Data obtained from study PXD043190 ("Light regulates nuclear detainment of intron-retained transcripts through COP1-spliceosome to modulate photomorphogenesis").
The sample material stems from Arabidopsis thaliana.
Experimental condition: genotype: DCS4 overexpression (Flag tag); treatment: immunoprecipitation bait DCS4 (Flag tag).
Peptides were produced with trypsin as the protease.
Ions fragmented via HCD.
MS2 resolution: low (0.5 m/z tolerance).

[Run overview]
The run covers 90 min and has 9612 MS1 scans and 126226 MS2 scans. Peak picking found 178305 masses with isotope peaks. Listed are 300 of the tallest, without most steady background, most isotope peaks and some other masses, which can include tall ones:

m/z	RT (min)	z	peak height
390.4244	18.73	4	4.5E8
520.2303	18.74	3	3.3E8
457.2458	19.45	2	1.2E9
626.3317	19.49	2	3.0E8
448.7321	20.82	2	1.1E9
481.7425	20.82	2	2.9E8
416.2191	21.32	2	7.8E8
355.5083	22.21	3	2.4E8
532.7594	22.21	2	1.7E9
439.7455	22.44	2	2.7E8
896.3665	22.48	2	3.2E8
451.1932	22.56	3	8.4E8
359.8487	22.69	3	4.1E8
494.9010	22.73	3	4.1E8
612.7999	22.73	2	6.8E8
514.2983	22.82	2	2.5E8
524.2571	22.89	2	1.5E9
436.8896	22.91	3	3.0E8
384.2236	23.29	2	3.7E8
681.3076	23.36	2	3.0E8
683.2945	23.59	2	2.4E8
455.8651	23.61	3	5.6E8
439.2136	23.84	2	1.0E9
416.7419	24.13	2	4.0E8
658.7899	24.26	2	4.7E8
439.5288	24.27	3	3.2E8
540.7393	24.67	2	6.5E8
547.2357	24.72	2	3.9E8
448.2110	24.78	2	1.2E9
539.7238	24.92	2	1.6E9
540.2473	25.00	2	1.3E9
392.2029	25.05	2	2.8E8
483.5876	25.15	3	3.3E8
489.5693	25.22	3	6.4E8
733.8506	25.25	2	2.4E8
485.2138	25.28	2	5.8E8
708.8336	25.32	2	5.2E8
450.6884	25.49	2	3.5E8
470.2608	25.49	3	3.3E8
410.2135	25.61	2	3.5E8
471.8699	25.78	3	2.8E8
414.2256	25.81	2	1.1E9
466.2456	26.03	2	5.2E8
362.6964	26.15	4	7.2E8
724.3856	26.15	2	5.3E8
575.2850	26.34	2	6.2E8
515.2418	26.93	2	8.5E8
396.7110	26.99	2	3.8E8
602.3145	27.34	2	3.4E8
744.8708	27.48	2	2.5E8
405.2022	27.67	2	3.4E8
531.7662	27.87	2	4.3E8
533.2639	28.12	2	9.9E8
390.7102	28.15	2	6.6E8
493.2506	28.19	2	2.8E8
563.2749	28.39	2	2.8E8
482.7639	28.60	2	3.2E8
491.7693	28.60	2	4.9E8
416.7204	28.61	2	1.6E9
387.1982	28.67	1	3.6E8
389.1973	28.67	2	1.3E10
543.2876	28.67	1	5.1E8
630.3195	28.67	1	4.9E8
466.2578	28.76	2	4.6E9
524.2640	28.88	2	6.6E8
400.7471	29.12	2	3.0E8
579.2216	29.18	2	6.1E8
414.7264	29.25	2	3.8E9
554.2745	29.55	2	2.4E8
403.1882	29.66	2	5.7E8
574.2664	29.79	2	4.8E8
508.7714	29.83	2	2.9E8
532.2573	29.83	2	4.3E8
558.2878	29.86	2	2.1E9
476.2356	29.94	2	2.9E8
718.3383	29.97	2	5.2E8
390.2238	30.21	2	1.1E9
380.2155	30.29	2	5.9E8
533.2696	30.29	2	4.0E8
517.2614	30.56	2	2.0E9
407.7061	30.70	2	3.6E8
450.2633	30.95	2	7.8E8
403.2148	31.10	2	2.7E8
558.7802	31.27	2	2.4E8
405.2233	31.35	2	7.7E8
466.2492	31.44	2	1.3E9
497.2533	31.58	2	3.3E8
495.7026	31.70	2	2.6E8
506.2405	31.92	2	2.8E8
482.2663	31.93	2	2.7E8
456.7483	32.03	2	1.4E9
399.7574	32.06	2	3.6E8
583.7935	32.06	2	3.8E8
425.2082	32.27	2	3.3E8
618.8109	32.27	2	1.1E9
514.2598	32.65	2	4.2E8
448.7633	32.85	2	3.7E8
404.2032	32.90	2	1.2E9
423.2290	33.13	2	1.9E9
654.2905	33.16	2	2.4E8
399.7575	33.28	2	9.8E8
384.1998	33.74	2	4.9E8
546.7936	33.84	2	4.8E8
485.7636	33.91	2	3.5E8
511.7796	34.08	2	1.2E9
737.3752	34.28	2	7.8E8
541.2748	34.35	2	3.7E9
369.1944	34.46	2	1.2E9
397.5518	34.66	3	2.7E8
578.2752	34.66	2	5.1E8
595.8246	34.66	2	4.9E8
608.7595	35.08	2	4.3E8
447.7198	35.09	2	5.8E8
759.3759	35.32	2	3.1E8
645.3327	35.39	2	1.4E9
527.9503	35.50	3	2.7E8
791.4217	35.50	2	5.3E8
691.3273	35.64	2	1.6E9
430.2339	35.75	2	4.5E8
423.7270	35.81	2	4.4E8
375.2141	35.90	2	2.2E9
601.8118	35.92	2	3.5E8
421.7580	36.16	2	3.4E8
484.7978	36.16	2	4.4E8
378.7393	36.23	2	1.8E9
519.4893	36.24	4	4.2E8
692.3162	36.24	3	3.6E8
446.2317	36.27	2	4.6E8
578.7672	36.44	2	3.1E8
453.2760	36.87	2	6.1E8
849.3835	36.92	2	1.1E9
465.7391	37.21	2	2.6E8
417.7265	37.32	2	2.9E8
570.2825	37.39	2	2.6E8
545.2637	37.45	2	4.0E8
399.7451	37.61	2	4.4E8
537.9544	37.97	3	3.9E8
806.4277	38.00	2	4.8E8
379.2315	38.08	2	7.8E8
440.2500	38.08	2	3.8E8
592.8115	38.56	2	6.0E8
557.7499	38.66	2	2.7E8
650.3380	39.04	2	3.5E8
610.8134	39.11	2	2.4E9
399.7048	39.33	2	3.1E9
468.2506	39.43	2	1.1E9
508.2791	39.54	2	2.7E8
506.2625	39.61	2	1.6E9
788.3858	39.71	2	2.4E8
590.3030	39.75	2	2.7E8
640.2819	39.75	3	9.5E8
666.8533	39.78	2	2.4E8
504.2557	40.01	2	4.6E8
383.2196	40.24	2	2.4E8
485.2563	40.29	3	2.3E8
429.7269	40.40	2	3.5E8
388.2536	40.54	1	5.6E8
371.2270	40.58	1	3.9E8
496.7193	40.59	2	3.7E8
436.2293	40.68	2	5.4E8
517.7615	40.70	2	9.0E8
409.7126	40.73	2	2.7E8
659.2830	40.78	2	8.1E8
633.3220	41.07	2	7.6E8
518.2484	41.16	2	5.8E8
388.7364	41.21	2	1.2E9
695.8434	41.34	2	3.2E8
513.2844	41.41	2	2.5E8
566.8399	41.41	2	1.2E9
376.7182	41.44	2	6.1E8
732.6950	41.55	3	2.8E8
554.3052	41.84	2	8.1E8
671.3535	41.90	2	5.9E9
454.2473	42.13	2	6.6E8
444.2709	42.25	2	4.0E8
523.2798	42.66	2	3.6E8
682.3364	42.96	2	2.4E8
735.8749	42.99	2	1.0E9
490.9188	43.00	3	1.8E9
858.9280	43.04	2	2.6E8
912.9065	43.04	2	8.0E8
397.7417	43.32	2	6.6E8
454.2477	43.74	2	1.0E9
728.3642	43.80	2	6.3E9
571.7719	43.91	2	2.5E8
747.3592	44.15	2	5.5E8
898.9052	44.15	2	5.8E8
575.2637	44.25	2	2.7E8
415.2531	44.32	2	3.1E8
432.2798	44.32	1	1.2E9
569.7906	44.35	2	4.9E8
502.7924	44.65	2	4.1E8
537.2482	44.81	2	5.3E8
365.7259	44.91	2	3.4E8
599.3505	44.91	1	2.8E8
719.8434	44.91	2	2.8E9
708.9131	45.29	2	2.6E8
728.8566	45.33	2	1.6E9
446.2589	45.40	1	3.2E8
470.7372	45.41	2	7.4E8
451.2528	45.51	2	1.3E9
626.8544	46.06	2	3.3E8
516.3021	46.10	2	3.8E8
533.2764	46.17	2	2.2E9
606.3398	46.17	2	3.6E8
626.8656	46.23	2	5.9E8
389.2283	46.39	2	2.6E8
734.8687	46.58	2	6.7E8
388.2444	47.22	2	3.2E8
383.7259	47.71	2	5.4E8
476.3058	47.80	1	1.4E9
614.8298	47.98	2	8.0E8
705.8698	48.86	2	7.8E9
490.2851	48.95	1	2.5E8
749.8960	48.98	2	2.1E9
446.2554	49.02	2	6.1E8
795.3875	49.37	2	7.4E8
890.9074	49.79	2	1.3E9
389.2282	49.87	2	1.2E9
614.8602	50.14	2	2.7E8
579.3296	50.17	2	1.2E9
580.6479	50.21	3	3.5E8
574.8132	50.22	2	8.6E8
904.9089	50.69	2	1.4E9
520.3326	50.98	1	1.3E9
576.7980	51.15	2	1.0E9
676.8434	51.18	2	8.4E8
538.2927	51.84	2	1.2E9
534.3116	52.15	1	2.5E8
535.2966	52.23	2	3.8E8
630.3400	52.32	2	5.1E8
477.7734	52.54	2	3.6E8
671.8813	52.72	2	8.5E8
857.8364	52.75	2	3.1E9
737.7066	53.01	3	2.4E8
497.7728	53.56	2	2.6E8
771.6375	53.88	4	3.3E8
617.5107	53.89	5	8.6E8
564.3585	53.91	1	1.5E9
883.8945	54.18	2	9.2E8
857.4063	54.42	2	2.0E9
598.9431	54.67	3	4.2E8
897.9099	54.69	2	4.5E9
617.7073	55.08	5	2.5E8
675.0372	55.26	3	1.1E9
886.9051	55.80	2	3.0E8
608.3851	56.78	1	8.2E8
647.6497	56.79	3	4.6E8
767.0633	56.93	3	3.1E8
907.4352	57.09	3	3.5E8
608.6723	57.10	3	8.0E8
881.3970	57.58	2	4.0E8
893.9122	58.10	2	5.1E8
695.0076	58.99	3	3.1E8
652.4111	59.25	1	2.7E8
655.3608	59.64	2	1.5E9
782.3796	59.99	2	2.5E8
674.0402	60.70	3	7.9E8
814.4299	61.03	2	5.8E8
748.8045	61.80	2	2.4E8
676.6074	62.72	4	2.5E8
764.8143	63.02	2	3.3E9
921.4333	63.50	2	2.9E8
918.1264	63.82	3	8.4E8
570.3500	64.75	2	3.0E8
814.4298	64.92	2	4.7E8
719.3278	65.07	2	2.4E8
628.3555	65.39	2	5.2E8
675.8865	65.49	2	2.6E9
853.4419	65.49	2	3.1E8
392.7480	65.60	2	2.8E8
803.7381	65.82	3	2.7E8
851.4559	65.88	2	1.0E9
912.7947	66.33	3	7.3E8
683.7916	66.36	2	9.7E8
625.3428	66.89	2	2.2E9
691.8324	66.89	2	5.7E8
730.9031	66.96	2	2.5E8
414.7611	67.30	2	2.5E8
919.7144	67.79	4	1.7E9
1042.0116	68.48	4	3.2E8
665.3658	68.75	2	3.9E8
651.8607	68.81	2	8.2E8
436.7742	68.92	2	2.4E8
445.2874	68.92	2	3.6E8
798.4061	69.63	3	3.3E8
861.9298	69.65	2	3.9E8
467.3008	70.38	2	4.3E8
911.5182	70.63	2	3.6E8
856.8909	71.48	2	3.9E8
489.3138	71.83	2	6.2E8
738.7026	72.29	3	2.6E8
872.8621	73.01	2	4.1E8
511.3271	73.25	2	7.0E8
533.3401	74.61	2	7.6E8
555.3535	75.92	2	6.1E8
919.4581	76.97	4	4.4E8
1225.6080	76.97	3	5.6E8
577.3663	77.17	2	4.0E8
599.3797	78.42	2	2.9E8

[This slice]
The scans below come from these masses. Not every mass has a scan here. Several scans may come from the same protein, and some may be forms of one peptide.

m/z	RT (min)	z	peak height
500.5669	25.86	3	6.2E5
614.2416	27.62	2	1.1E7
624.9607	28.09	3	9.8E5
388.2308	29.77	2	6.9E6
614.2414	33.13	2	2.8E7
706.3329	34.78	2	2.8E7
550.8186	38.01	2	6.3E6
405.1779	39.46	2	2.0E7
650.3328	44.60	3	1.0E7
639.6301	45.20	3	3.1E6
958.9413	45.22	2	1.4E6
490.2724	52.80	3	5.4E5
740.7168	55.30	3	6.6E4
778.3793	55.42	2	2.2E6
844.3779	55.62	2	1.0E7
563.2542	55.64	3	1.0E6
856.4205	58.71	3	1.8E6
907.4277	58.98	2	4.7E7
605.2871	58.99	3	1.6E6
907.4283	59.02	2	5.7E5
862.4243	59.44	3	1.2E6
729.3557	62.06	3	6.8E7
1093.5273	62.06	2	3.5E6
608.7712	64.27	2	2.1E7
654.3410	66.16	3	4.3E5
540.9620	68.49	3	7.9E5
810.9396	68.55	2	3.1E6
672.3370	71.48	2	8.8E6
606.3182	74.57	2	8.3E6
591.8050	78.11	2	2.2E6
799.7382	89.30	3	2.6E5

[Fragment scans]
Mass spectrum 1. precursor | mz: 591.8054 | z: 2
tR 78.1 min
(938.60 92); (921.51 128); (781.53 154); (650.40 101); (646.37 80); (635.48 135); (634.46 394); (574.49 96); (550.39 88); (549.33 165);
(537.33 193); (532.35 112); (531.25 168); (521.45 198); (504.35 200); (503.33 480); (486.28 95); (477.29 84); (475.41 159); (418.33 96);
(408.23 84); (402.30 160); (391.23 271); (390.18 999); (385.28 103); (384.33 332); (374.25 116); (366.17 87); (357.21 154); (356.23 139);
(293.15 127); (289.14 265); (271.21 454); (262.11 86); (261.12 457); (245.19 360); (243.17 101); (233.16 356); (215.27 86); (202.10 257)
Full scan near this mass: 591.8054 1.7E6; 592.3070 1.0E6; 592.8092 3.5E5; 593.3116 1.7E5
ID: SNSLFPYELL
How sure: very strong
Ion assignments:
b2	202.10
y2	245.19
a3	261.12
b3-H2O	271.21
b3	289.14
y3-H2O	356.23
y3	374.25
b4-H2O	384.33
b4	402.30
b5-H2O	531.25
y4	537.33
b5	549.33
y5	634.46
y5 iso1	635.48
b6	646.37
y6	781.53
b8-NH3	921.51
b8	938.60

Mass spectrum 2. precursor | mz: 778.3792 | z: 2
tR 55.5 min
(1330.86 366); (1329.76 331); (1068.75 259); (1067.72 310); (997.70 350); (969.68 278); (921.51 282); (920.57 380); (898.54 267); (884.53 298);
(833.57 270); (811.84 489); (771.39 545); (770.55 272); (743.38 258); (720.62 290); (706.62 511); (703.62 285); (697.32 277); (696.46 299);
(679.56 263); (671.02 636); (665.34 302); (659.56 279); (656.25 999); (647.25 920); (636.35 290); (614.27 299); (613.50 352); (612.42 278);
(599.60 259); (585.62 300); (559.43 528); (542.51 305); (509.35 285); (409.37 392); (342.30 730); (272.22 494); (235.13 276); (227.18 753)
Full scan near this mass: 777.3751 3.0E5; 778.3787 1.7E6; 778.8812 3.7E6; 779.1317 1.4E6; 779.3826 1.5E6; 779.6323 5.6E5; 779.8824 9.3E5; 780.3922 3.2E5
ID: ILDFFSHHPESLN
How sure: very strong
Ion assignments:
b2	227.18
b3	342.30
y5	559.43
b10 2+	612.42
b5	636.35
y11 2+	665.34
y6	696.46
b12-H2O 2+	703.62
y7	833.57
y8	920.57
y8 iso1	921.51
a8	969.68
b8	997.70
y9	1067.72
y9 iso1	1068.75
y11	1329.76

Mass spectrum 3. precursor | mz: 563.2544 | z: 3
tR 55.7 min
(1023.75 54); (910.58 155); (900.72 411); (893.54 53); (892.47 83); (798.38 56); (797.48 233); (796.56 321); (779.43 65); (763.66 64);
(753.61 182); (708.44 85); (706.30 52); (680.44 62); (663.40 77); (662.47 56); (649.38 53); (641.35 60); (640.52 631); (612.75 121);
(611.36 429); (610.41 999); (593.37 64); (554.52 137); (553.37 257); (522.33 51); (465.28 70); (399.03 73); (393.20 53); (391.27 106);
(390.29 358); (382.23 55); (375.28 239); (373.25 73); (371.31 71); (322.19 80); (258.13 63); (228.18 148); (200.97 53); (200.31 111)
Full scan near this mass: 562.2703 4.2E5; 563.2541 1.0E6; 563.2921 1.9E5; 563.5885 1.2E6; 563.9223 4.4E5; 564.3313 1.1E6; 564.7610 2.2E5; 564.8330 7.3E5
ID: IAWYDNEWGYSQR
How sure: very strong
Ion assignments:
b3	371.31
b6 2+	382.23
y3	390.29
y3 iso1	391.27
y6 2+	399.03
y4	553.37
y5-NH3	593.37
y5	610.41
y5 iso1	611.36
b5	649.38
y6	796.56
b7	892.47
b7 iso1	893.54

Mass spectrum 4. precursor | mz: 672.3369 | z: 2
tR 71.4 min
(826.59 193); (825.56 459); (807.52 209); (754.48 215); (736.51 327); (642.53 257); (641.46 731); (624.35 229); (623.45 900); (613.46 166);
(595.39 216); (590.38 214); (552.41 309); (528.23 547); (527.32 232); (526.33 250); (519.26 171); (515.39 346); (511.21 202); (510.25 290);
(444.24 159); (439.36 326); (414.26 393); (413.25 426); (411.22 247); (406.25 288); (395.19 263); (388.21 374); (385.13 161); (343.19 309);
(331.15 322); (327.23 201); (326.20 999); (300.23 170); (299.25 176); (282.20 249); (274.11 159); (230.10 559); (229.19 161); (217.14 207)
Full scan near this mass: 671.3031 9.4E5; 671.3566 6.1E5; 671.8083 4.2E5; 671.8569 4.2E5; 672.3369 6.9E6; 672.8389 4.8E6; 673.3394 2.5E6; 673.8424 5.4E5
ID: DSPLDIIAINDTG
How sure: very strong
Ion assignments:
b3-H2O	282.20
b3	300.23
b4-H2O	395.19
y4	406.25
b4	413.25
b5-H2O	510.25
y5	519.26
b5	528.23
y6	590.38
b6	641.46
b6 iso1	642.53
b7-H2O	736.51
b7	754.48
b8-H2O	807.52
b8	825.56
b8 iso1	826.59

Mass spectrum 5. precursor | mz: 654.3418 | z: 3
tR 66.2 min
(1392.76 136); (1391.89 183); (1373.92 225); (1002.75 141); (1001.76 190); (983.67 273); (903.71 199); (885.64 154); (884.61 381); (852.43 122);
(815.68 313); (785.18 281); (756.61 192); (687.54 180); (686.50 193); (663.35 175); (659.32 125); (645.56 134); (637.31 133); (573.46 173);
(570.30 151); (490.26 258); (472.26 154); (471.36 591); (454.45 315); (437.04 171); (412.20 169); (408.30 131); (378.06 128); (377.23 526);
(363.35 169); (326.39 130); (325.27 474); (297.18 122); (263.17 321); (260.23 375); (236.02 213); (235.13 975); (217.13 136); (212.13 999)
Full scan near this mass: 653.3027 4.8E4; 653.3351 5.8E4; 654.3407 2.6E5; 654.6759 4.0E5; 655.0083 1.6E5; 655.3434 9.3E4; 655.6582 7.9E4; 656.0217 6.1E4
ID: DFNLPQHPLIESVPNLQ
How sure: very strong
Ion assignments:
a2	235.13
y2	260.23
b2	263.17
b3	377.23
b3 iso1	378.06
y4	471.36
b4	490.26
y5 or b5-NH3	570.30
b7	852.43
b12	1391.89
b12 iso1	1392.76

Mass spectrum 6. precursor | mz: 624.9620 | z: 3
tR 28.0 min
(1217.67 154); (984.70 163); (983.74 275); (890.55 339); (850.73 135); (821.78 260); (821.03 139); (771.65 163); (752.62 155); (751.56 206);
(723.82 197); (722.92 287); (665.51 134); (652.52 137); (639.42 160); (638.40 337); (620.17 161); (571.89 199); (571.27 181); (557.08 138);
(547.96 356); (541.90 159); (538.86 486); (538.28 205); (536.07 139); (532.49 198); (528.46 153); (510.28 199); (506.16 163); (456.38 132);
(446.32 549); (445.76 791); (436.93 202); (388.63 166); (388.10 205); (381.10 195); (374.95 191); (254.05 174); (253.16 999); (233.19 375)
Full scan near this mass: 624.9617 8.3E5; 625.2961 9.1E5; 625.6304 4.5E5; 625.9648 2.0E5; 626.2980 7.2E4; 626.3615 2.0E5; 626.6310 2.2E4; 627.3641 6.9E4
ID: DHQEAGHDPTEKPVVVD
How sure: very strong
Ion assignments:
y2	233.19
b2	253.16
b3	381.10
b7 2+	388.10
b8-H2O 2+	436.93
b8 2+	445.76
b4	510.28
y5	528.46
b10-H2O 2+	536.07
b15 3+	547.96
b6	638.40
b6 iso1	639.42
b14 2+	771.65
b15 2+	821.03
b8	890.55
y9	983.74
y9 iso1	984.70
b11 or y11-H2O	1217.67

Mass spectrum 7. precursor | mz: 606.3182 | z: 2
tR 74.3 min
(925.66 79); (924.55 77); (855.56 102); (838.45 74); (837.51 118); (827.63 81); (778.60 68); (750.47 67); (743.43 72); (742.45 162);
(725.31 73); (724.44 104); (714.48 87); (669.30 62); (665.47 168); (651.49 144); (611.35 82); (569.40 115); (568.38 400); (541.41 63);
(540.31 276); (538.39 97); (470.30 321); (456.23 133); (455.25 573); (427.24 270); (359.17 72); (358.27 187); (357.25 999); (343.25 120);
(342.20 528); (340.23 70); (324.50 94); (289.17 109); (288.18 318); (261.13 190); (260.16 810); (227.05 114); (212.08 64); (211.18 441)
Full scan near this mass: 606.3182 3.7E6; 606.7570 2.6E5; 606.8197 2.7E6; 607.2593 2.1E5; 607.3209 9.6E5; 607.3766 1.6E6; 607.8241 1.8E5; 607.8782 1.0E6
ID: TWPEDILPLQ
How sure: very strong
Ion assignments:
y2 or a2	260.16
b2	288.18
y3-NH3	340.23
y3 or a3	357.25
y4	470.30
b5-H2O	611.35
b6-H2O	724.44
b6	742.45
b6 iso1	743.43
y7	827.63
b7-H2O	837.51
b7	855.56

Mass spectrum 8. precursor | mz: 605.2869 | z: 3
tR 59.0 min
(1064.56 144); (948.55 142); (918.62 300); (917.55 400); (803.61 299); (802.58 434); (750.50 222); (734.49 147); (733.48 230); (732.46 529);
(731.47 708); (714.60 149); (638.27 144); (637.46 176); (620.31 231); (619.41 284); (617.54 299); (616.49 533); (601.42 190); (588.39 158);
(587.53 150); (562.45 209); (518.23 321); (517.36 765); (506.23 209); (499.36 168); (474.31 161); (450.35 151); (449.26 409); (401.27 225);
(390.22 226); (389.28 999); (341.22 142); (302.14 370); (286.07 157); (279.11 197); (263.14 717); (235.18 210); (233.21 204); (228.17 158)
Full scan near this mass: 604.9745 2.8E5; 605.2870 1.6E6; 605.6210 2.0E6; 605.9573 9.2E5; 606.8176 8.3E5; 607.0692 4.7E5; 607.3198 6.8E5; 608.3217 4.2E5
ID: YDSTLGIFDADVKPSGE
How sure: very strong
Ion assignments:
b2	279.11
y4	389.28
y4 iso1	390.22
b8 2+ or b4-H2O	449.26
y5-H2O	499.36
y5	517.36
y5 iso1	518.23
b5-H2O	562.45
y6	616.49
b6-H2O	619.41
b6	637.46
y7	731.47
b7	750.50
y8	802.58
y9	917.55
y9 iso1	918.62
y10	1064.56

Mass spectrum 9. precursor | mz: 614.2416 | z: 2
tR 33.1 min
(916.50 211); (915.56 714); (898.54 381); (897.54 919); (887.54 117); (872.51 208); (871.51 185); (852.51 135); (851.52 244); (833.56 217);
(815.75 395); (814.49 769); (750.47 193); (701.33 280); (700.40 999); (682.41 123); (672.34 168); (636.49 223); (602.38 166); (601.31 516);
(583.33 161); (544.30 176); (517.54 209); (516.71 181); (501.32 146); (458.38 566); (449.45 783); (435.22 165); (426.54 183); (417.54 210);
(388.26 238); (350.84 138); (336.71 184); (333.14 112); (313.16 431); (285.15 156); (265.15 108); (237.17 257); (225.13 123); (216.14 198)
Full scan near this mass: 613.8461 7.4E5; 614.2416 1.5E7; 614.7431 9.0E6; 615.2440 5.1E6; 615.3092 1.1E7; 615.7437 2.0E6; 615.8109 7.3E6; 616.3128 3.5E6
ID: HM[+15.9949]DGSGVNTYM
How sure: very strong
Ion assignments:
b2	285.15
y2	313.16
b9 2+	458.38
b5	544.30
b6-H2O	583.33
b6	601.31
b6 iso1	602.38
b7-H2O	682.41
b7	700.40
b7 iso1	701.33
b8	814.49
b9-H2O	897.54
b9-H2O iso1	898.54
b9	915.56
b9 iso1	916.50

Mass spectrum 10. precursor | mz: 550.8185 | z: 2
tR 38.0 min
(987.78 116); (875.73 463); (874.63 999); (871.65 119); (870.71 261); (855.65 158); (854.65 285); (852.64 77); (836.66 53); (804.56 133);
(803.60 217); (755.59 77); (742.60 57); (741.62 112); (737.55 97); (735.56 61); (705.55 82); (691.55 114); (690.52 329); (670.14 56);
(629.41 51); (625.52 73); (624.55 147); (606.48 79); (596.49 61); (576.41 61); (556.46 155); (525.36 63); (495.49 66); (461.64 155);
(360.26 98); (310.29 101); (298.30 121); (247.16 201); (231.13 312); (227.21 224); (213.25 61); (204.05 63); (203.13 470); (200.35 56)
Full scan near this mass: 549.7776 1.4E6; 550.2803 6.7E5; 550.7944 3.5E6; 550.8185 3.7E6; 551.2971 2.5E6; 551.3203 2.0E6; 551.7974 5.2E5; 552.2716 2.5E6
ID: IIAINDTGGVK
How sure: very strong
Ion assignments:
b2	227.21
y5 2+	231.13
b3	298.30
y4	360.26
y5	461.64
b5	525.36
y6	576.41
y7	690.52
y7 iso1	691.55
b7	741.62
b7 iso1	742.60
y8	803.60
y8 iso1	804.56
y9	874.63
y9 iso1	875.73
y10	987.78

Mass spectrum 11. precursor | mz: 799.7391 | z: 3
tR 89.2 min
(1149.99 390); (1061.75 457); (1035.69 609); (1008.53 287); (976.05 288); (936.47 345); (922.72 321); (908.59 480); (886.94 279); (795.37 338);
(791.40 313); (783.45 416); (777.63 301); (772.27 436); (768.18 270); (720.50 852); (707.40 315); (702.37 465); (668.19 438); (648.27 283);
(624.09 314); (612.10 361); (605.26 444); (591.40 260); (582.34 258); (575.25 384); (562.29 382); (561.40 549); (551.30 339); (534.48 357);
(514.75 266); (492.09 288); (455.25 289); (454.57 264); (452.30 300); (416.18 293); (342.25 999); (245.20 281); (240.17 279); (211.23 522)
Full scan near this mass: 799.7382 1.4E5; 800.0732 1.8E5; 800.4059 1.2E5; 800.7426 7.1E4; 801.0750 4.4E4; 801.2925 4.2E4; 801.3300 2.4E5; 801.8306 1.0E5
ID: DAM[+15.9949]GTMDGIIDTVSATHPLLPLL
How sure: moderate
Also possible: DAMGTM[+15.9949]DGIIDTVSATHPLLPLL [very weak]
These differ only in where the modification sits.
Ion assignments under the best match:
y2	245.20
y3	342.25
y4	455.25
b5	492.09
b6-H2O	605.26
b8	795.37
b9	908.59
y10	1061.75

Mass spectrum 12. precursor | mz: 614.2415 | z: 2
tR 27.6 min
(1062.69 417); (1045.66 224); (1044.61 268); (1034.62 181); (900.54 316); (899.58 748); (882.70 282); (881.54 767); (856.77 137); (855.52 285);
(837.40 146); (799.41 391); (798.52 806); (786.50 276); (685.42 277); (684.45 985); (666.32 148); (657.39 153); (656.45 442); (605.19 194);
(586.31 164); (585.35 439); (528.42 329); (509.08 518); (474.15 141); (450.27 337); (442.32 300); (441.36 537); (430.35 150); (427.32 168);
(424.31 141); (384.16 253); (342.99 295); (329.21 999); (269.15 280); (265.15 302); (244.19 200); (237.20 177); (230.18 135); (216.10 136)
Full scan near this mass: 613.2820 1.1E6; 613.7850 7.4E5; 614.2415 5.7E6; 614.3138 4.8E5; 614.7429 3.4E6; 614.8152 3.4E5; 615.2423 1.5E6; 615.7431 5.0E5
ID: HMDGSGVNTYM[+15.9949]
How sure: very strong
Ion assignments:
b2	269.15
y2	329.21
b7 2+	342.99
b3	384.16
b4-NH3	424.31
y3	430.35
b4	441.36
b5	528.42
b6	585.35
b6 iso1	586.31
b7	684.45
b7 iso1	685.42
b8	798.52
b8 iso1	799.41
b9-H2O	881.54
b9-H2O iso1	882.70
b9	899.58
b9 iso1	900.54
a10	1034.62
b10-H2O	1044.61
b10-H2O iso1	1045.66
b10	1062.69

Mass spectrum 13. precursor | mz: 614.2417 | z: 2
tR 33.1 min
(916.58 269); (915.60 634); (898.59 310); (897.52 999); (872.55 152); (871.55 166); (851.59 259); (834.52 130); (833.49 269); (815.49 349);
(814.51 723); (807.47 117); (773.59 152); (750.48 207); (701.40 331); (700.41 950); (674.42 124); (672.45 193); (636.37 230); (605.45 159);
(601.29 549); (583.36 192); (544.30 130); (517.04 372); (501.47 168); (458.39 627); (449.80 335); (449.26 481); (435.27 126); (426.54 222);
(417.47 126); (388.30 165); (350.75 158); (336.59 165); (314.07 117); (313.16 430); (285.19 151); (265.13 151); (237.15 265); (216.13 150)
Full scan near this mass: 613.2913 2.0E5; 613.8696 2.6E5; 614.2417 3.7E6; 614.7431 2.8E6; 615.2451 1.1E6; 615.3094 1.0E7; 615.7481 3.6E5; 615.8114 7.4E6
The same precursor as scan 9 and at about the same time. Shared peaks include that scan's b2, b5, b6, b7, b8, b9, b9 2+ and y2.
ID: HM[+15.9949]DGSGVNTYM
How sure: very strong
Ion assignments:
b2	285.19
y2	313.16
b9 2+	458.39
b5	544.30
b6-H2O	583.36
b6	601.29
parent-H2O 2+	605.45
b7	700.41
b7 iso1	701.40
b8	814.51
b8 iso1	815.49
b9-H2O	897.52
b9-H2O iso1	898.59
b9	915.60
b9 iso1	916.58

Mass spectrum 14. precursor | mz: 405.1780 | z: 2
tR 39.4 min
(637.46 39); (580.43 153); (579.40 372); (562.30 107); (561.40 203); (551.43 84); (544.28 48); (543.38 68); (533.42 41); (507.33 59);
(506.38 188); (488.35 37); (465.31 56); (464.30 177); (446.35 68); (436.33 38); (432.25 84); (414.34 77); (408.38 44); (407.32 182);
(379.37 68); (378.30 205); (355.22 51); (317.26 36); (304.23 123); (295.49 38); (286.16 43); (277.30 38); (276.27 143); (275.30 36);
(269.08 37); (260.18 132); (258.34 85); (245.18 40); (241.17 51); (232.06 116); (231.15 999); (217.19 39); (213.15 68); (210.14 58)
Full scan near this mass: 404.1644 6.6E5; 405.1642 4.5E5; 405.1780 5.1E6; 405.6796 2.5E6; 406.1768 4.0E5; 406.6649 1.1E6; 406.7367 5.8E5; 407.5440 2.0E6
ID: DGMKFPD
How sure: very strong
Ion assignments:
y2-H2O	213.15
y2	231.15
a3	276.27
b3-H2O	286.16
b3	304.23
y3	378.30
y3 iso1	379.37
b4-H2O	414.34
b4	432.25
y4-H2O	488.35
y4	506.38
y4 iso1	507.33
b5-H2O	561.40
b5	579.40
b5 iso1	580.43
y5	637.46

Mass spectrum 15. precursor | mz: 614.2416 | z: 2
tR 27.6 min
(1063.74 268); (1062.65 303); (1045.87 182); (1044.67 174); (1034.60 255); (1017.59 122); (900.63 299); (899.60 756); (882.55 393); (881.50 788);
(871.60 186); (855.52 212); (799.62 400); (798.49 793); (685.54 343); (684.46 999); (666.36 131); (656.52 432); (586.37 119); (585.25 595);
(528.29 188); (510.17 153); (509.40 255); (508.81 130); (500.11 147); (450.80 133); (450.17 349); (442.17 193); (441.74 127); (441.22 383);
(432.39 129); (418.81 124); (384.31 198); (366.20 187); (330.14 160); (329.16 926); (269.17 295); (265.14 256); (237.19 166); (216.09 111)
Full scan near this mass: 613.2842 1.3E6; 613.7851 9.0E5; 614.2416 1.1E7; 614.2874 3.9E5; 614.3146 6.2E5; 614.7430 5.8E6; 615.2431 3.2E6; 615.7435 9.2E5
The same precursor as scan 12 and at about the same time. Recurring here: that scan's b4, b5, b6, b7, b8, b9, b10 and y2.
ID: HMDGSGVNTYM[+15.9949]
How sure: very strong
Ion assignments:
b2	269.17
y2	329.16
b3-H2O	366.20
b3	384.31
b4	441.22
b5	528.29
b6	585.25
b6 iso1	586.37
b7-H2O	666.36
b7	684.46
b7 iso1	685.54
b8	798.49
b8 iso1	799.62
b9-H2O	881.50
b9-H2O iso1	882.55
b9	899.60
b9 iso1	900.63
a10	1034.60
b10-H2O	1044.67
b10	1062.65

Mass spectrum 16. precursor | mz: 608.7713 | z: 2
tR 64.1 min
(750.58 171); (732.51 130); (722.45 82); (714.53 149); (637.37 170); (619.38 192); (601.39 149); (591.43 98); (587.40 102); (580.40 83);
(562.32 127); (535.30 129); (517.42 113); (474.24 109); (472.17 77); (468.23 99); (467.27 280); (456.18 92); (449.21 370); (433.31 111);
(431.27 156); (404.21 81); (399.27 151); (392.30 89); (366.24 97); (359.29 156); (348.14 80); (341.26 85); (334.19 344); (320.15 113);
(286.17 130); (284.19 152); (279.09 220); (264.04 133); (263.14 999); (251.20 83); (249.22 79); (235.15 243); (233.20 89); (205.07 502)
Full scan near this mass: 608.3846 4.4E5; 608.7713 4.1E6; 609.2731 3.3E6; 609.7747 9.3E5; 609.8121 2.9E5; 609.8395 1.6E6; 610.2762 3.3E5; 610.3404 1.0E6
Relative to scan 8, this peptide measures about 597.31 Da lighter. The peaks in common include that scan's b2. Shifted by that mass: that scan's y8 to 205.07 (y2 here), y9 to 320.15 (y3 here).
ID: YDSTLGIFDAD
How sure: very strong
Ion assignments:
y2	205.07
a2	251.20
b2	279.09
y3	320.15
b3-H2O	348.14
b3	366.24
b4-H2O	449.21
y4 or b4	467.27
b5-H2O or y5-H2O	562.32
y5 or b5	580.40
b6-H2O or y6-H2O	619.38
y6 or b6	637.37
b7-H2O or y7-H2O	732.51
y7 or b7	750.58

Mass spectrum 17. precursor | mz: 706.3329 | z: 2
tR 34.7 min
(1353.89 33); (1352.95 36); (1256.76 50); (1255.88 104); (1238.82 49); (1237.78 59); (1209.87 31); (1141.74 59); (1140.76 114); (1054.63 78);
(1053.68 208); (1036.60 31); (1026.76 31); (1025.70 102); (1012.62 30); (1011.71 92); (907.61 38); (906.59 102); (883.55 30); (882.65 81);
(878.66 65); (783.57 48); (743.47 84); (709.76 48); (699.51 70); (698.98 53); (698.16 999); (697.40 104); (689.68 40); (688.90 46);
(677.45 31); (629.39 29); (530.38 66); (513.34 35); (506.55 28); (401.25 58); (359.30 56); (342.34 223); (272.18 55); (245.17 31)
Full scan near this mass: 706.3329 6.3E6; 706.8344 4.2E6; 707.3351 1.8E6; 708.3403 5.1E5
ID: RDEEVNYFPSR
How sure: very strong
Ion assignments:
b2	272.18
y3-NH3	342.34
y3	359.30
b3	401.25
b4-NH3	513.34
b4	530.38
b5	629.39
parent-H2O 2+	697.40
b6	743.47
y6	783.57
a7	878.66
y7	882.65
y7 iso1	883.55
b7	906.59
b7 iso1	907.61
y8	1011.71
y8 iso1	1012.62
a8	1025.70
b8-NH3	1036.60
b8	1053.68
b8 iso1	1054.63
y9	1140.76
y9 iso1	1141.74
y10	1255.88
y10 iso1	1256.76

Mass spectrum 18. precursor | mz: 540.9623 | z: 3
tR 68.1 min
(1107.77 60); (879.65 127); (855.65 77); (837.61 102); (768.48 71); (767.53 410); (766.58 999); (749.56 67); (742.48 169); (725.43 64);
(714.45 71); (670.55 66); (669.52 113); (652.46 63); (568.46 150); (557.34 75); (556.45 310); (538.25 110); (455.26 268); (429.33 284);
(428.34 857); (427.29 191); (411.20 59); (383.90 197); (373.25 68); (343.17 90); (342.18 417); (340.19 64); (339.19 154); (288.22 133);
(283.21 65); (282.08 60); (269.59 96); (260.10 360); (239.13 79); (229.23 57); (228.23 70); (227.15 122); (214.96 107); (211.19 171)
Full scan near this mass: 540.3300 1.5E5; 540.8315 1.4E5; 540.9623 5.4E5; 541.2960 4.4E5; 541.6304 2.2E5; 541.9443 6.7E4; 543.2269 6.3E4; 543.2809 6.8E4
Compared with scan 7, this peptide measures about 409.24 Da heavier. Shared peaks include that scan's b2, b6 and b7. Shifted by that mass: scan 7's y4 to 879.65 (y8 here).
ID: TWPEDILPLQPVGR
How sure: very strong
Ion assignments:
y4 2+	214.96
a2	260.10
b2	288.22
y7 2+	383.90
y4	428.34
y4 iso1	429.33
y5	556.45
y5 iso1	557.34
y6-NH3	652.46
y6	669.52
a6	714.45
b6-NH3	725.43
b6	742.48
y7-NH3	749.56
y7	766.58
y7 iso1	767.53
b7-H2O	837.61
b7	855.65
y8	879.65
y10	1107.77

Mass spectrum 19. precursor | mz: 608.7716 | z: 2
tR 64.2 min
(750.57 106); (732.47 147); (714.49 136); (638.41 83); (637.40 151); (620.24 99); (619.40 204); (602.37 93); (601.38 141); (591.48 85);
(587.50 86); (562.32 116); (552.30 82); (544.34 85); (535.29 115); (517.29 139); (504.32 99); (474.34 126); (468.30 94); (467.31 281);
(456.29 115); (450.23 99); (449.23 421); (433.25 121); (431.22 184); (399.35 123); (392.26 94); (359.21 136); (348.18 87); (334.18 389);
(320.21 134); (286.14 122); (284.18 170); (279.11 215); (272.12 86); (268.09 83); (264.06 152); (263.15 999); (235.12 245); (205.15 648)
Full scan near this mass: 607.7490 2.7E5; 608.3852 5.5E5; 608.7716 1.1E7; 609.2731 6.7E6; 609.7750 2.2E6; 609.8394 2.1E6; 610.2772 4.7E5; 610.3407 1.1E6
The same precursor as scan 16 and at about the same time. Shared peaks include scan 16's b2, y2 and y3.
ID: YDSTLGIFDAD
How sure: very strong
Ion assignments:
y2	205.15
b2	279.11
y3	320.21
b3-H2O	348.18
b4-H2O	449.23
b4-H2O iso1	450.23
y4 or b4	467.31
b5-H2O or y5-H2O	562.32
b6-H2O or y6-H2O	619.40
y6 or b6	637.40
b7-H2O or y7-H2O	732.47
y7 or b7	750.57

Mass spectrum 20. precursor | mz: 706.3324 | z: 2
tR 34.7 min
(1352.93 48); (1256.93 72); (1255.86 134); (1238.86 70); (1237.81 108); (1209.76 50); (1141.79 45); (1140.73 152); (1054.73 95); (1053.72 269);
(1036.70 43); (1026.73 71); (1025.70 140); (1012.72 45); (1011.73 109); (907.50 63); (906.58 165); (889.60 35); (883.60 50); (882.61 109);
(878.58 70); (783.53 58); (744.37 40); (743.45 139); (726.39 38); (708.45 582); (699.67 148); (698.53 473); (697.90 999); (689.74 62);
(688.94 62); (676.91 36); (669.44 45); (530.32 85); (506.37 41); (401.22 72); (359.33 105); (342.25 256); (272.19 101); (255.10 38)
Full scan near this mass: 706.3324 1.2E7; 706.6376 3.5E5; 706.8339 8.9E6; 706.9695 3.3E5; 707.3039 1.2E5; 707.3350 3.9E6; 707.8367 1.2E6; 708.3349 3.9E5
The same precursor as scan 17 and at about the same time. Shared peaks include that scan's b7, b8, y3, y6, y7, y8, y9 and y10.
ID: RDEEVNYFPSR
How sure: very strong
Ion assignments:
b2-NH3	255.10
b2	272.19
y3-NH3	342.25
y3	359.33
b3	401.22
b4	530.32
y5	669.44
b6-NH3	726.39
b6	743.45
b6 iso1	744.37
y6	783.53
a7	878.58
y7	882.61
y7 iso1	883.60
b7-NH3	889.60
b7	906.58
b7 iso1	907.50
y8	1011.73
y8 iso1	1012.72
a8	1025.70
b8-NH3	1036.70
b8	1053.72
b8 iso1	1054.73
y9	1140.73
y9 iso1	1141.79
a10	1209.76
b10	1237.81
b10 iso1	1238.86
y10	1255.86
y10 iso1	1256.93

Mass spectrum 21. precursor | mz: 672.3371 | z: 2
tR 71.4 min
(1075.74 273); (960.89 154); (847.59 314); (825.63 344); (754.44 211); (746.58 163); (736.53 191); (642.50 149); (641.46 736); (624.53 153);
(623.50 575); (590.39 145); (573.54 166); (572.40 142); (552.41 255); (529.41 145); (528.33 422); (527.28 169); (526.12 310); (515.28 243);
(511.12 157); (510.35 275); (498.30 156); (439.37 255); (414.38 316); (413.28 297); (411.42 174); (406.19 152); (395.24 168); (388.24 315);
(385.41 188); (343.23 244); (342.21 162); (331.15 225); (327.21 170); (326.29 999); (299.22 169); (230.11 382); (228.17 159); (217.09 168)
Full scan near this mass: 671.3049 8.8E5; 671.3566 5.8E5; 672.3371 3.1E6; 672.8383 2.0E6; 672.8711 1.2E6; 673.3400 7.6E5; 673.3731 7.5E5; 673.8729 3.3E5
The same precursor as scan 4 and at about the same time. Shared peaks include that scan's b4, b5, b6, b7, b8, y4 and y6.
ID: DSPLDIIAINDTG
How sure: very strong
Ion assignments:
y4-H2O	388.24
b4-H2O	395.24
y4	406.19
b4	413.28
b5-H2O	510.35
b5	528.33
b5 iso1	529.41
y6-H2O	572.40
y6	590.39
b6	641.46
b6 iso1	642.50
b7-H2O	736.53
b7	754.44
b8	825.63

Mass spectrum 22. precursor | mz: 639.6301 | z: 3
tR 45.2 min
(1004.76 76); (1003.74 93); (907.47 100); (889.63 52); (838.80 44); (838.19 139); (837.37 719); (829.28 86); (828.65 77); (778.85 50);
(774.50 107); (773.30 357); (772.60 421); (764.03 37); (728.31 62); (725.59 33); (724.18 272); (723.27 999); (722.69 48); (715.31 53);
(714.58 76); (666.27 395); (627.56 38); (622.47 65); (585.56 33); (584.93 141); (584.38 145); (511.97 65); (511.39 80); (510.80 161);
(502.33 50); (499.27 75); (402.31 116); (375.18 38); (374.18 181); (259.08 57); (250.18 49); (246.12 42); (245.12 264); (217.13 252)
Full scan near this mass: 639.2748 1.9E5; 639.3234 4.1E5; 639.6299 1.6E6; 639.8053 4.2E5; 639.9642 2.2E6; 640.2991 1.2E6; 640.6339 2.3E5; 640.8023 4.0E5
ID: DEEVNYFPSRYDQVR
How sure: very strong
Ion assignments:
a2	217.13
b2	245.12
b3	374.18
b3 iso1	375.18
y3	402.31
y4-H2O	499.27
y8 2+	510.80
y9 2+	584.38
y10 2+	666.27
y11 2+	723.27
y12 2+	772.60
y13 2+	837.37

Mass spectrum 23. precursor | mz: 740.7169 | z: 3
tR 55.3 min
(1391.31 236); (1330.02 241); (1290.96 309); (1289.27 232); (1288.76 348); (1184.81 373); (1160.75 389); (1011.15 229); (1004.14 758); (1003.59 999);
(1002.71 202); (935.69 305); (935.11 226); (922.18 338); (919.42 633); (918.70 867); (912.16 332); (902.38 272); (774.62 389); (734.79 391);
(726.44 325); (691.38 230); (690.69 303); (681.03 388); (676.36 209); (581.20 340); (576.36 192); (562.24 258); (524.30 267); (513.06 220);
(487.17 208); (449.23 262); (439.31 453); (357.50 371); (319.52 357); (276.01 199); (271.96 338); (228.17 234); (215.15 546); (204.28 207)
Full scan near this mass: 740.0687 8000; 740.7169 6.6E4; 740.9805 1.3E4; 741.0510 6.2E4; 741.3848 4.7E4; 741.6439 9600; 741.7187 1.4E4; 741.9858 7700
ID: TLGIFDADVKPSGETAISVDGK
How sure: moderate
Ion assignments:
y2	204.28
b2	215.15
b3	271.96
y5-H2O	487.17
y12 2+	581.20
parent-H2O 3+	734.79
b18 2+ or y9-NH3	902.38
y18 2+	918.70
y9	919.42
y20 2+	1003.59
y12	1160.75
y13	1288.76

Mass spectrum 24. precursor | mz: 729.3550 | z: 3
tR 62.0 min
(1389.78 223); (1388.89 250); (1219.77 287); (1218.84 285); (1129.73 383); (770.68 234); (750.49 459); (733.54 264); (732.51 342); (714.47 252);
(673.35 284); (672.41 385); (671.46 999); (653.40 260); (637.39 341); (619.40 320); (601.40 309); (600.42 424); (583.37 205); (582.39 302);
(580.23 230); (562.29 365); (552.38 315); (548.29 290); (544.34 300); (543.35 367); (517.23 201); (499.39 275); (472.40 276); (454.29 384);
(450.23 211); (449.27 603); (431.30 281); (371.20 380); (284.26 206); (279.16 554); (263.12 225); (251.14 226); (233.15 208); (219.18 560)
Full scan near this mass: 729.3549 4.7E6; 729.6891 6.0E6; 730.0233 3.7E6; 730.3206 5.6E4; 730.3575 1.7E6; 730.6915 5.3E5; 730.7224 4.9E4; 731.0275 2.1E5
Compared with scan 8, this peptide measures about 372.20 Da heavier. Recurring here: that scan's b2, b6 and b7.
ID: YDSTLGIFDADVKPSGETAIS
How sure: moderate
Ion assignments:
y2	219.18
a2	251.14
b2	279.16
b4-H2O or b8 2+	449.27
y11 2+	552.38
b5-H2O	562.29
b5	580.23
b6-H2O	619.40
b6	637.39
b7-H2O	732.51
b7	750.49

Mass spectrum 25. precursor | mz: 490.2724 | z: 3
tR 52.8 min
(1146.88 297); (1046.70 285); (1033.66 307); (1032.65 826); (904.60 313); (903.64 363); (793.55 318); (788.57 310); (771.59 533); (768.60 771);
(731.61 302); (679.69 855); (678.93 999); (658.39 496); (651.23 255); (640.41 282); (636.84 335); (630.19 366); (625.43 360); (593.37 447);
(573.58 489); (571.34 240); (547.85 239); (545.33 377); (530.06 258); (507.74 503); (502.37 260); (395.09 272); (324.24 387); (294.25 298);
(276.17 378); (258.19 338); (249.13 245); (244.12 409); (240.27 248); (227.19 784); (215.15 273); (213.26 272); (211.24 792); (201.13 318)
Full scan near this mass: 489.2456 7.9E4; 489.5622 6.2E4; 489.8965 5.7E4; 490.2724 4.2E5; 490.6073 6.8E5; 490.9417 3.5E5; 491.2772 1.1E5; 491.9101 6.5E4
ID: PILLEDYHLVEK
How sure: very strong
Ion assignments:
b2	211.24
y2	276.17
b3	324.24
y6 2+	395.09
b9 2+	547.85
y9 2+	573.58
y5	625.43
y10 2+	630.19
y6	788.57
y7	903.64
y8	1032.65
y8 iso1	1033.66

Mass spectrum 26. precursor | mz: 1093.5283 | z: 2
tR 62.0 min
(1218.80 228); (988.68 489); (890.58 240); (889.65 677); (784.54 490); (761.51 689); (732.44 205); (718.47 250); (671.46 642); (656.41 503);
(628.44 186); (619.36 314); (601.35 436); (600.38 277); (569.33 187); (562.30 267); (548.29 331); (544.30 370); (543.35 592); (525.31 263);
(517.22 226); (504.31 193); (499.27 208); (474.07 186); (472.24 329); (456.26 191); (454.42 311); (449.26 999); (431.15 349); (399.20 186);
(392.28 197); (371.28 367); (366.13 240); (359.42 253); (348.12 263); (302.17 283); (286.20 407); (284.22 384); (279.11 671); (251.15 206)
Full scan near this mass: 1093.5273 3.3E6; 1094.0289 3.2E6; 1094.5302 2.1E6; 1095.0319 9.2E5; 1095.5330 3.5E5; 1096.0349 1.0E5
Relative to scan 8, the neutral mass is about 372.20 Da heavier. The peaks in common include scan 8's b2. Shifted by that mass: that scan's y4 to 761.51 (y8 here), y5 to 889.65 (y9 here), y6 to 988.68 (y10 here).
ID: YDSTLGIFDADVKPSGETAIS
How sure: strong
Ion assignments:
a2	251.15
b2	279.11
b3-H2O	348.12
b3	366.13
b4-H2O	449.26
b5-H2O	562.30
b6-H2O	619.36
b7-H2O	732.44
y8	761.51
y9	889.65
y9 iso1	890.58
y10	988.68

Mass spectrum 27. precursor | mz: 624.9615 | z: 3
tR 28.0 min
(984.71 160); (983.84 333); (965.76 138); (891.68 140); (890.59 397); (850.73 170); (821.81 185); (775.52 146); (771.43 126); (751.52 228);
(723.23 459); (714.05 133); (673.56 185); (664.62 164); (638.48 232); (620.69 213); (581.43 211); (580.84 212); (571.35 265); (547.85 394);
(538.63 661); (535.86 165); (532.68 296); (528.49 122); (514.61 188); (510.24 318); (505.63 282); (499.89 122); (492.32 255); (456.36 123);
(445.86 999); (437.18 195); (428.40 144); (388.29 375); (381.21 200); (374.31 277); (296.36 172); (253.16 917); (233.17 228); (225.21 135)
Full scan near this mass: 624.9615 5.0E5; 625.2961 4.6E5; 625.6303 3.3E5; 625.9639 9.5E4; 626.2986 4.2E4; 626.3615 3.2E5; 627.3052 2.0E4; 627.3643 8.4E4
The same precursor as scan 6 and at about the same time. Shared peaks include that scan's b7 2+, b8, b8 2+, b14 2+, b15 3+, y2, y5 and y9.
ID: DHQEAGHDPTEKPVVVD
How sure: very strong
Ion assignments:
a2	225.21
y2	233.17
b2	253.16
b3	381.21
b7 2+	388.29
b8 2+	445.86
y9 2+ or b4-H2O	492.32
b4	510.24
y5	528.49
b10-H2O 2+	535.86
b15 3+	547.85
b16 3+ or y16-H2O 3+	580.84
b5	581.43
b12 2+ or y13-H2O 2+	673.56
b14 2+	771.43
b7	775.52
b8	890.59
b8 iso1	891.68
y9	983.84
y9 iso1	984.71

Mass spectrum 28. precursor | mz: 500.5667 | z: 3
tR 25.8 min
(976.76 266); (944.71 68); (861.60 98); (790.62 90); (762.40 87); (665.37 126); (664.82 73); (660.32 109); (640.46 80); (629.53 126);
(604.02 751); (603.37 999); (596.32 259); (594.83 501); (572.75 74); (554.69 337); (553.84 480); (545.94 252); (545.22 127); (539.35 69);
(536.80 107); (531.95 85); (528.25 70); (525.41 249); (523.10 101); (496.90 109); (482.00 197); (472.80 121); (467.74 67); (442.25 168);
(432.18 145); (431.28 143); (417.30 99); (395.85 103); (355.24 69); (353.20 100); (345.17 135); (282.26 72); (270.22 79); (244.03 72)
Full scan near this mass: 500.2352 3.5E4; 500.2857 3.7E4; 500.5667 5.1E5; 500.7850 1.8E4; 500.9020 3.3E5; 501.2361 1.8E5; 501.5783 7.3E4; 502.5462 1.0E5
ID: VGGTNHSHATQDLY
How sure: weak
Ion assignments:
b8 2+	395.85
b9 2+	431.28
b10-H2O 2+	472.80
b10 2+	482.00
b11 2+	545.94
b12 2+	603.37
b9	861.60

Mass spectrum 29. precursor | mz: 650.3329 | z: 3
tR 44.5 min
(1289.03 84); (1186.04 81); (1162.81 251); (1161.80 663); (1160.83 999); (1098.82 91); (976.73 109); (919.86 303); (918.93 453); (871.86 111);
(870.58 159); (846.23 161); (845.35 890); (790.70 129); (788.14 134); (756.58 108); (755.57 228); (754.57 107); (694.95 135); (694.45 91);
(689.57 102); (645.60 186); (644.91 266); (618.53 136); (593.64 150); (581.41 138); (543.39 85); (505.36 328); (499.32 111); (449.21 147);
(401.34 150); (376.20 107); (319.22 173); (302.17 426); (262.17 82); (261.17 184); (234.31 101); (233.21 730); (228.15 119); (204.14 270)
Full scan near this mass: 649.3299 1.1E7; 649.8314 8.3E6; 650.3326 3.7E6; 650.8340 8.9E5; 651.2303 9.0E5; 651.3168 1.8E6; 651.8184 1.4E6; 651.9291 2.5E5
ID: IFDADVKPSGETAISVDGK
How sure: very strong
Ion assignments:
y2	204.14
a2	233.21
b2	261.17
y3-NH3	302.17
y3	319.22
b3	376.20
y4-NH3	401.34
y5	505.36
y6	618.53
y7	689.57
y14 2+	694.45
y8	790.70
y17 2+	845.35
y18 2+	918.93
y10	976.73
y12	1160.83
y12 iso1	1161.80
y13	1289.03

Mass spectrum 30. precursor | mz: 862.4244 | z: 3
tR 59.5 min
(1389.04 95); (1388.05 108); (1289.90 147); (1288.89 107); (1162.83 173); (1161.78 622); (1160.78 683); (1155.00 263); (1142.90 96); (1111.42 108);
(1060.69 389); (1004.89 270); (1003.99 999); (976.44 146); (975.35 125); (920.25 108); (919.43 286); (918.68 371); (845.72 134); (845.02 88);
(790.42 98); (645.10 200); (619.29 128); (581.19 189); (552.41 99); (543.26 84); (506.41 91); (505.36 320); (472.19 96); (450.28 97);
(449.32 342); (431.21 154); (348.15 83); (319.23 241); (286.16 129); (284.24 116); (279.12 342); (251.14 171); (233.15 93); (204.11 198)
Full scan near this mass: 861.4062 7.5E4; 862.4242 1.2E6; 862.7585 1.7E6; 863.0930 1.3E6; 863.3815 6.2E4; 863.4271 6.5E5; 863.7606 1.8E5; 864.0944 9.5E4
Against scan 26, this peptide measures about 399.21 Da heavier. Shared peaks include scan 26's b2. Shifted by that mass: that scan's y8 to 1160.78 (y12 here), y9 to 1288.89 (y13 here).
ID: YDSTLGIFDADVKPSGETAISVDGK
How sure: very strong
Ion assignments:
y2	204.11
a2	251.14
b2	279.12
y3	319.23
b3-H2O	348.15
b8 2+ or b4-H2O	449.32
y5	505.36
y5 iso1	506.41
y12 2+	581.19
b6-H2O	619.29
y13 2+	645.10
y8	790.42
y17 2+	845.02
y18 2+	918.68
y9	919.43
y9 iso1	920.25
y19 2+ or b19-H2O 2+	975.35
y10	976.44
y20 2+	1003.99
y12	1160.78
y12 iso1	1161.78
y13	1288.89

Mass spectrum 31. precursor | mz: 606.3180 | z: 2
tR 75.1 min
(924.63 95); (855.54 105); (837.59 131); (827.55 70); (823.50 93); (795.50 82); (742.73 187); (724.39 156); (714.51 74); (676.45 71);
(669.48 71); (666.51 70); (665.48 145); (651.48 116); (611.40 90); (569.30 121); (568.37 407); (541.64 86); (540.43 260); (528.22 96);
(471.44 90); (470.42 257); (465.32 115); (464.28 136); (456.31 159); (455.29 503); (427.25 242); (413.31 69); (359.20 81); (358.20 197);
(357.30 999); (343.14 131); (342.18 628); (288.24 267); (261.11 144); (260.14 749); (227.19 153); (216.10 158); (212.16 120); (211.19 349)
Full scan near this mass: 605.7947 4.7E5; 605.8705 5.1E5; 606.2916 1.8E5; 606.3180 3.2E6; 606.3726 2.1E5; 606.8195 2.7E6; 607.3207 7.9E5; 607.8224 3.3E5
Same precursor as scan 7. Recurring here: scan 7's b2, b7 and y4.
ID: TWPEDILPLQ
How sure: very strong
Ion assignments:
a2 or y2	260.14
b2	288.24
y3 or a3	357.30
y4	470.42
y4 iso1	471.44
b5-H2O	611.40
a6	714.51
b6-H2O	724.39
b7-H2O	837.59
b7	855.54
y8	924.63

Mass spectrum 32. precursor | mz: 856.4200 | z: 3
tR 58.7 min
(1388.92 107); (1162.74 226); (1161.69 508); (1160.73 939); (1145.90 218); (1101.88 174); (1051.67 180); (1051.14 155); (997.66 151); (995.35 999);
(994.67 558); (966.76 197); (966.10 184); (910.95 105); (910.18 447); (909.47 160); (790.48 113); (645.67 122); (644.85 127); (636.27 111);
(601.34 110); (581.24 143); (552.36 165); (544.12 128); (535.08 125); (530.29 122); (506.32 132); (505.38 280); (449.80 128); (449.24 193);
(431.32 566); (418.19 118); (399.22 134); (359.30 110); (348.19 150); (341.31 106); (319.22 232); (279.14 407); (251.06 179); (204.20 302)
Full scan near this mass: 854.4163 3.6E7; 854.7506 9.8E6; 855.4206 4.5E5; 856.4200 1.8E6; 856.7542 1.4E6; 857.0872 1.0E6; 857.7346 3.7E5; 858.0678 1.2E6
Against scan 30, the neutral mass is about 18.01 Da lighter. Recurring here: that scan's b2, y2, y3, y5, y8, y12, y12 2+ and y13 2+. Shifted by that mass, divided by the ion's charge: that scan's y18 2+ to 909.47, y20 2+ to 994.67.
ID: YDSTLGIFDAD[-18.0106]VKPSGETAISVDGK
How sure: moderate
Also possible: YDSTLGIFD[-18.0106]ADVKPSGETAISVDGK [very weak]
These differ only in where the modification sits.
Ion assignments under the best match:
y2	204.20
a2	251.06
b2	279.14
y3	319.22
b3-H2O	348.19
y4	418.19
b4-H2O	449.24
y5	505.38
a5	552.36
y12 2+	581.24
y6-NH3	601.34
y13 2+	644.85
y8	790.48
y18 2+	909.47
y19 2+	966.10
y20 2+	994.67
y21 2+	1051.14
y22 2+	1101.88
y12	1160.73
y12 iso1	1161.69

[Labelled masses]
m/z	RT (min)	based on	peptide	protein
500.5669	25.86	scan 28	VGGTNHSHATQDLY (uncertain)	CAT2, if the peptide is right
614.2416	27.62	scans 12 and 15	HMDGSGVNTYM[+15.9949]	CAT2
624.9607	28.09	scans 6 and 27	DHQEAGHDPTEKPVVVD	GH3.15
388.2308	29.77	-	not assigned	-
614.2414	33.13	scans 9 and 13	HM[+15.9949]DGSGVNTYM	CAT2
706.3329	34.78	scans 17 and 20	RDEEVNYFPSR	CAT2 (or a close relative)
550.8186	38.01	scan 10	IIAINDTGGVK	GAPA1
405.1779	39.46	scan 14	DGMKFPD	CAT2 (or a close relative)
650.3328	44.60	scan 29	IFDADVKPSGETAISVDGK	GAPA1
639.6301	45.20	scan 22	DEEVNYFPSRYDQVR	CAT2
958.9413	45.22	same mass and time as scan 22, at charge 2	DEEVNYFPSRYDQVR	CAT2
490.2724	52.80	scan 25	PILLEDYHLVEK	CAT2
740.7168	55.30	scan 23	TLGIFDADVKPSGETAISVDGK (uncertain)	GAPA1, if the peptide is right
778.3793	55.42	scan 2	ILDFFSHHPESLN	CAT2
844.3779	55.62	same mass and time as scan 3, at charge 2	IAWYDNEWGYSQR	GAPA1 (or a close relative)
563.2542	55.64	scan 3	IAWYDNEWGYSQR	GAPA1 (or a close relative)
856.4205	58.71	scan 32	YDSTLGIFDAD[-18.0106]VKPSGETAISVDGK (uncertain)	GAPA1, if the peptide is right
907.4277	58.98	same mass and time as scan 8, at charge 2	YDSTLGIFDADVKPSGE	GAPA1
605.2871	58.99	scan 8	YDSTLGIFDADVKPSGE	GAPA1
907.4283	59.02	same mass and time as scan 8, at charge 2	YDSTLGIFDADVKPSGE	GAPA1
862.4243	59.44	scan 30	YDSTLGIFDADVKPSGETAISVDGK	GAPA1
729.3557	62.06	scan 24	YDSTLGIFDADVKPSGETAIS (uncertain)	GAPA1, if the peptide is right
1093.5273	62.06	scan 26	YDSTLGIFDADVKPSGETAIS	GAPA1
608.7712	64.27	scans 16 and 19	YDSTLGIFDAD	GAPA1 (or a close relative)
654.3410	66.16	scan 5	DFNLPQHPLIESVPNLQ	RPS10B
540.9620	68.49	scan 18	TWPEDILPLQPVGR	CAT2
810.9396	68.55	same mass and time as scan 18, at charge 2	TWPEDILPLQPVGR	CAT2
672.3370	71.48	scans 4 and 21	DSPLDIIAINDTG	GAPA1
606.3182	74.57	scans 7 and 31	TWPEDILPLQ	CAT2
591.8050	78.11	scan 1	SNSLFPYELL	CYS6
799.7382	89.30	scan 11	DAM[+15.9949]GTMDGIIDTVSATHPLLPLL (site uncertain)	CAD7

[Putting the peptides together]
- Scans 2, 7, 9, 12, 13, 14, 15, 17, 18, 20, 22, 25 and 31: 8 peptides of Catalase-2 (CAT2, P25819). These scans cover residues 39-50, 147-153, 172-184, 201-211, 292-305 and 386-401 of its 492 residues. 2 of the peptides could also come from a close relative. Scan 28 may belong here too.
- Scans 3, 4, 8, 10, 16, 19, 21, 26, 29 and 30: 8 peptides of Glyceraldehyde-3-phosphate dehydrogenase GAPA1, chloroplastic (GAPA1, P25856). These scans cover residues 85-100, 108-132 and 371-383 of its 396 residues. 2 of the peptides could also come from a close relative. Scans 23, 24 and 32 may belong here too.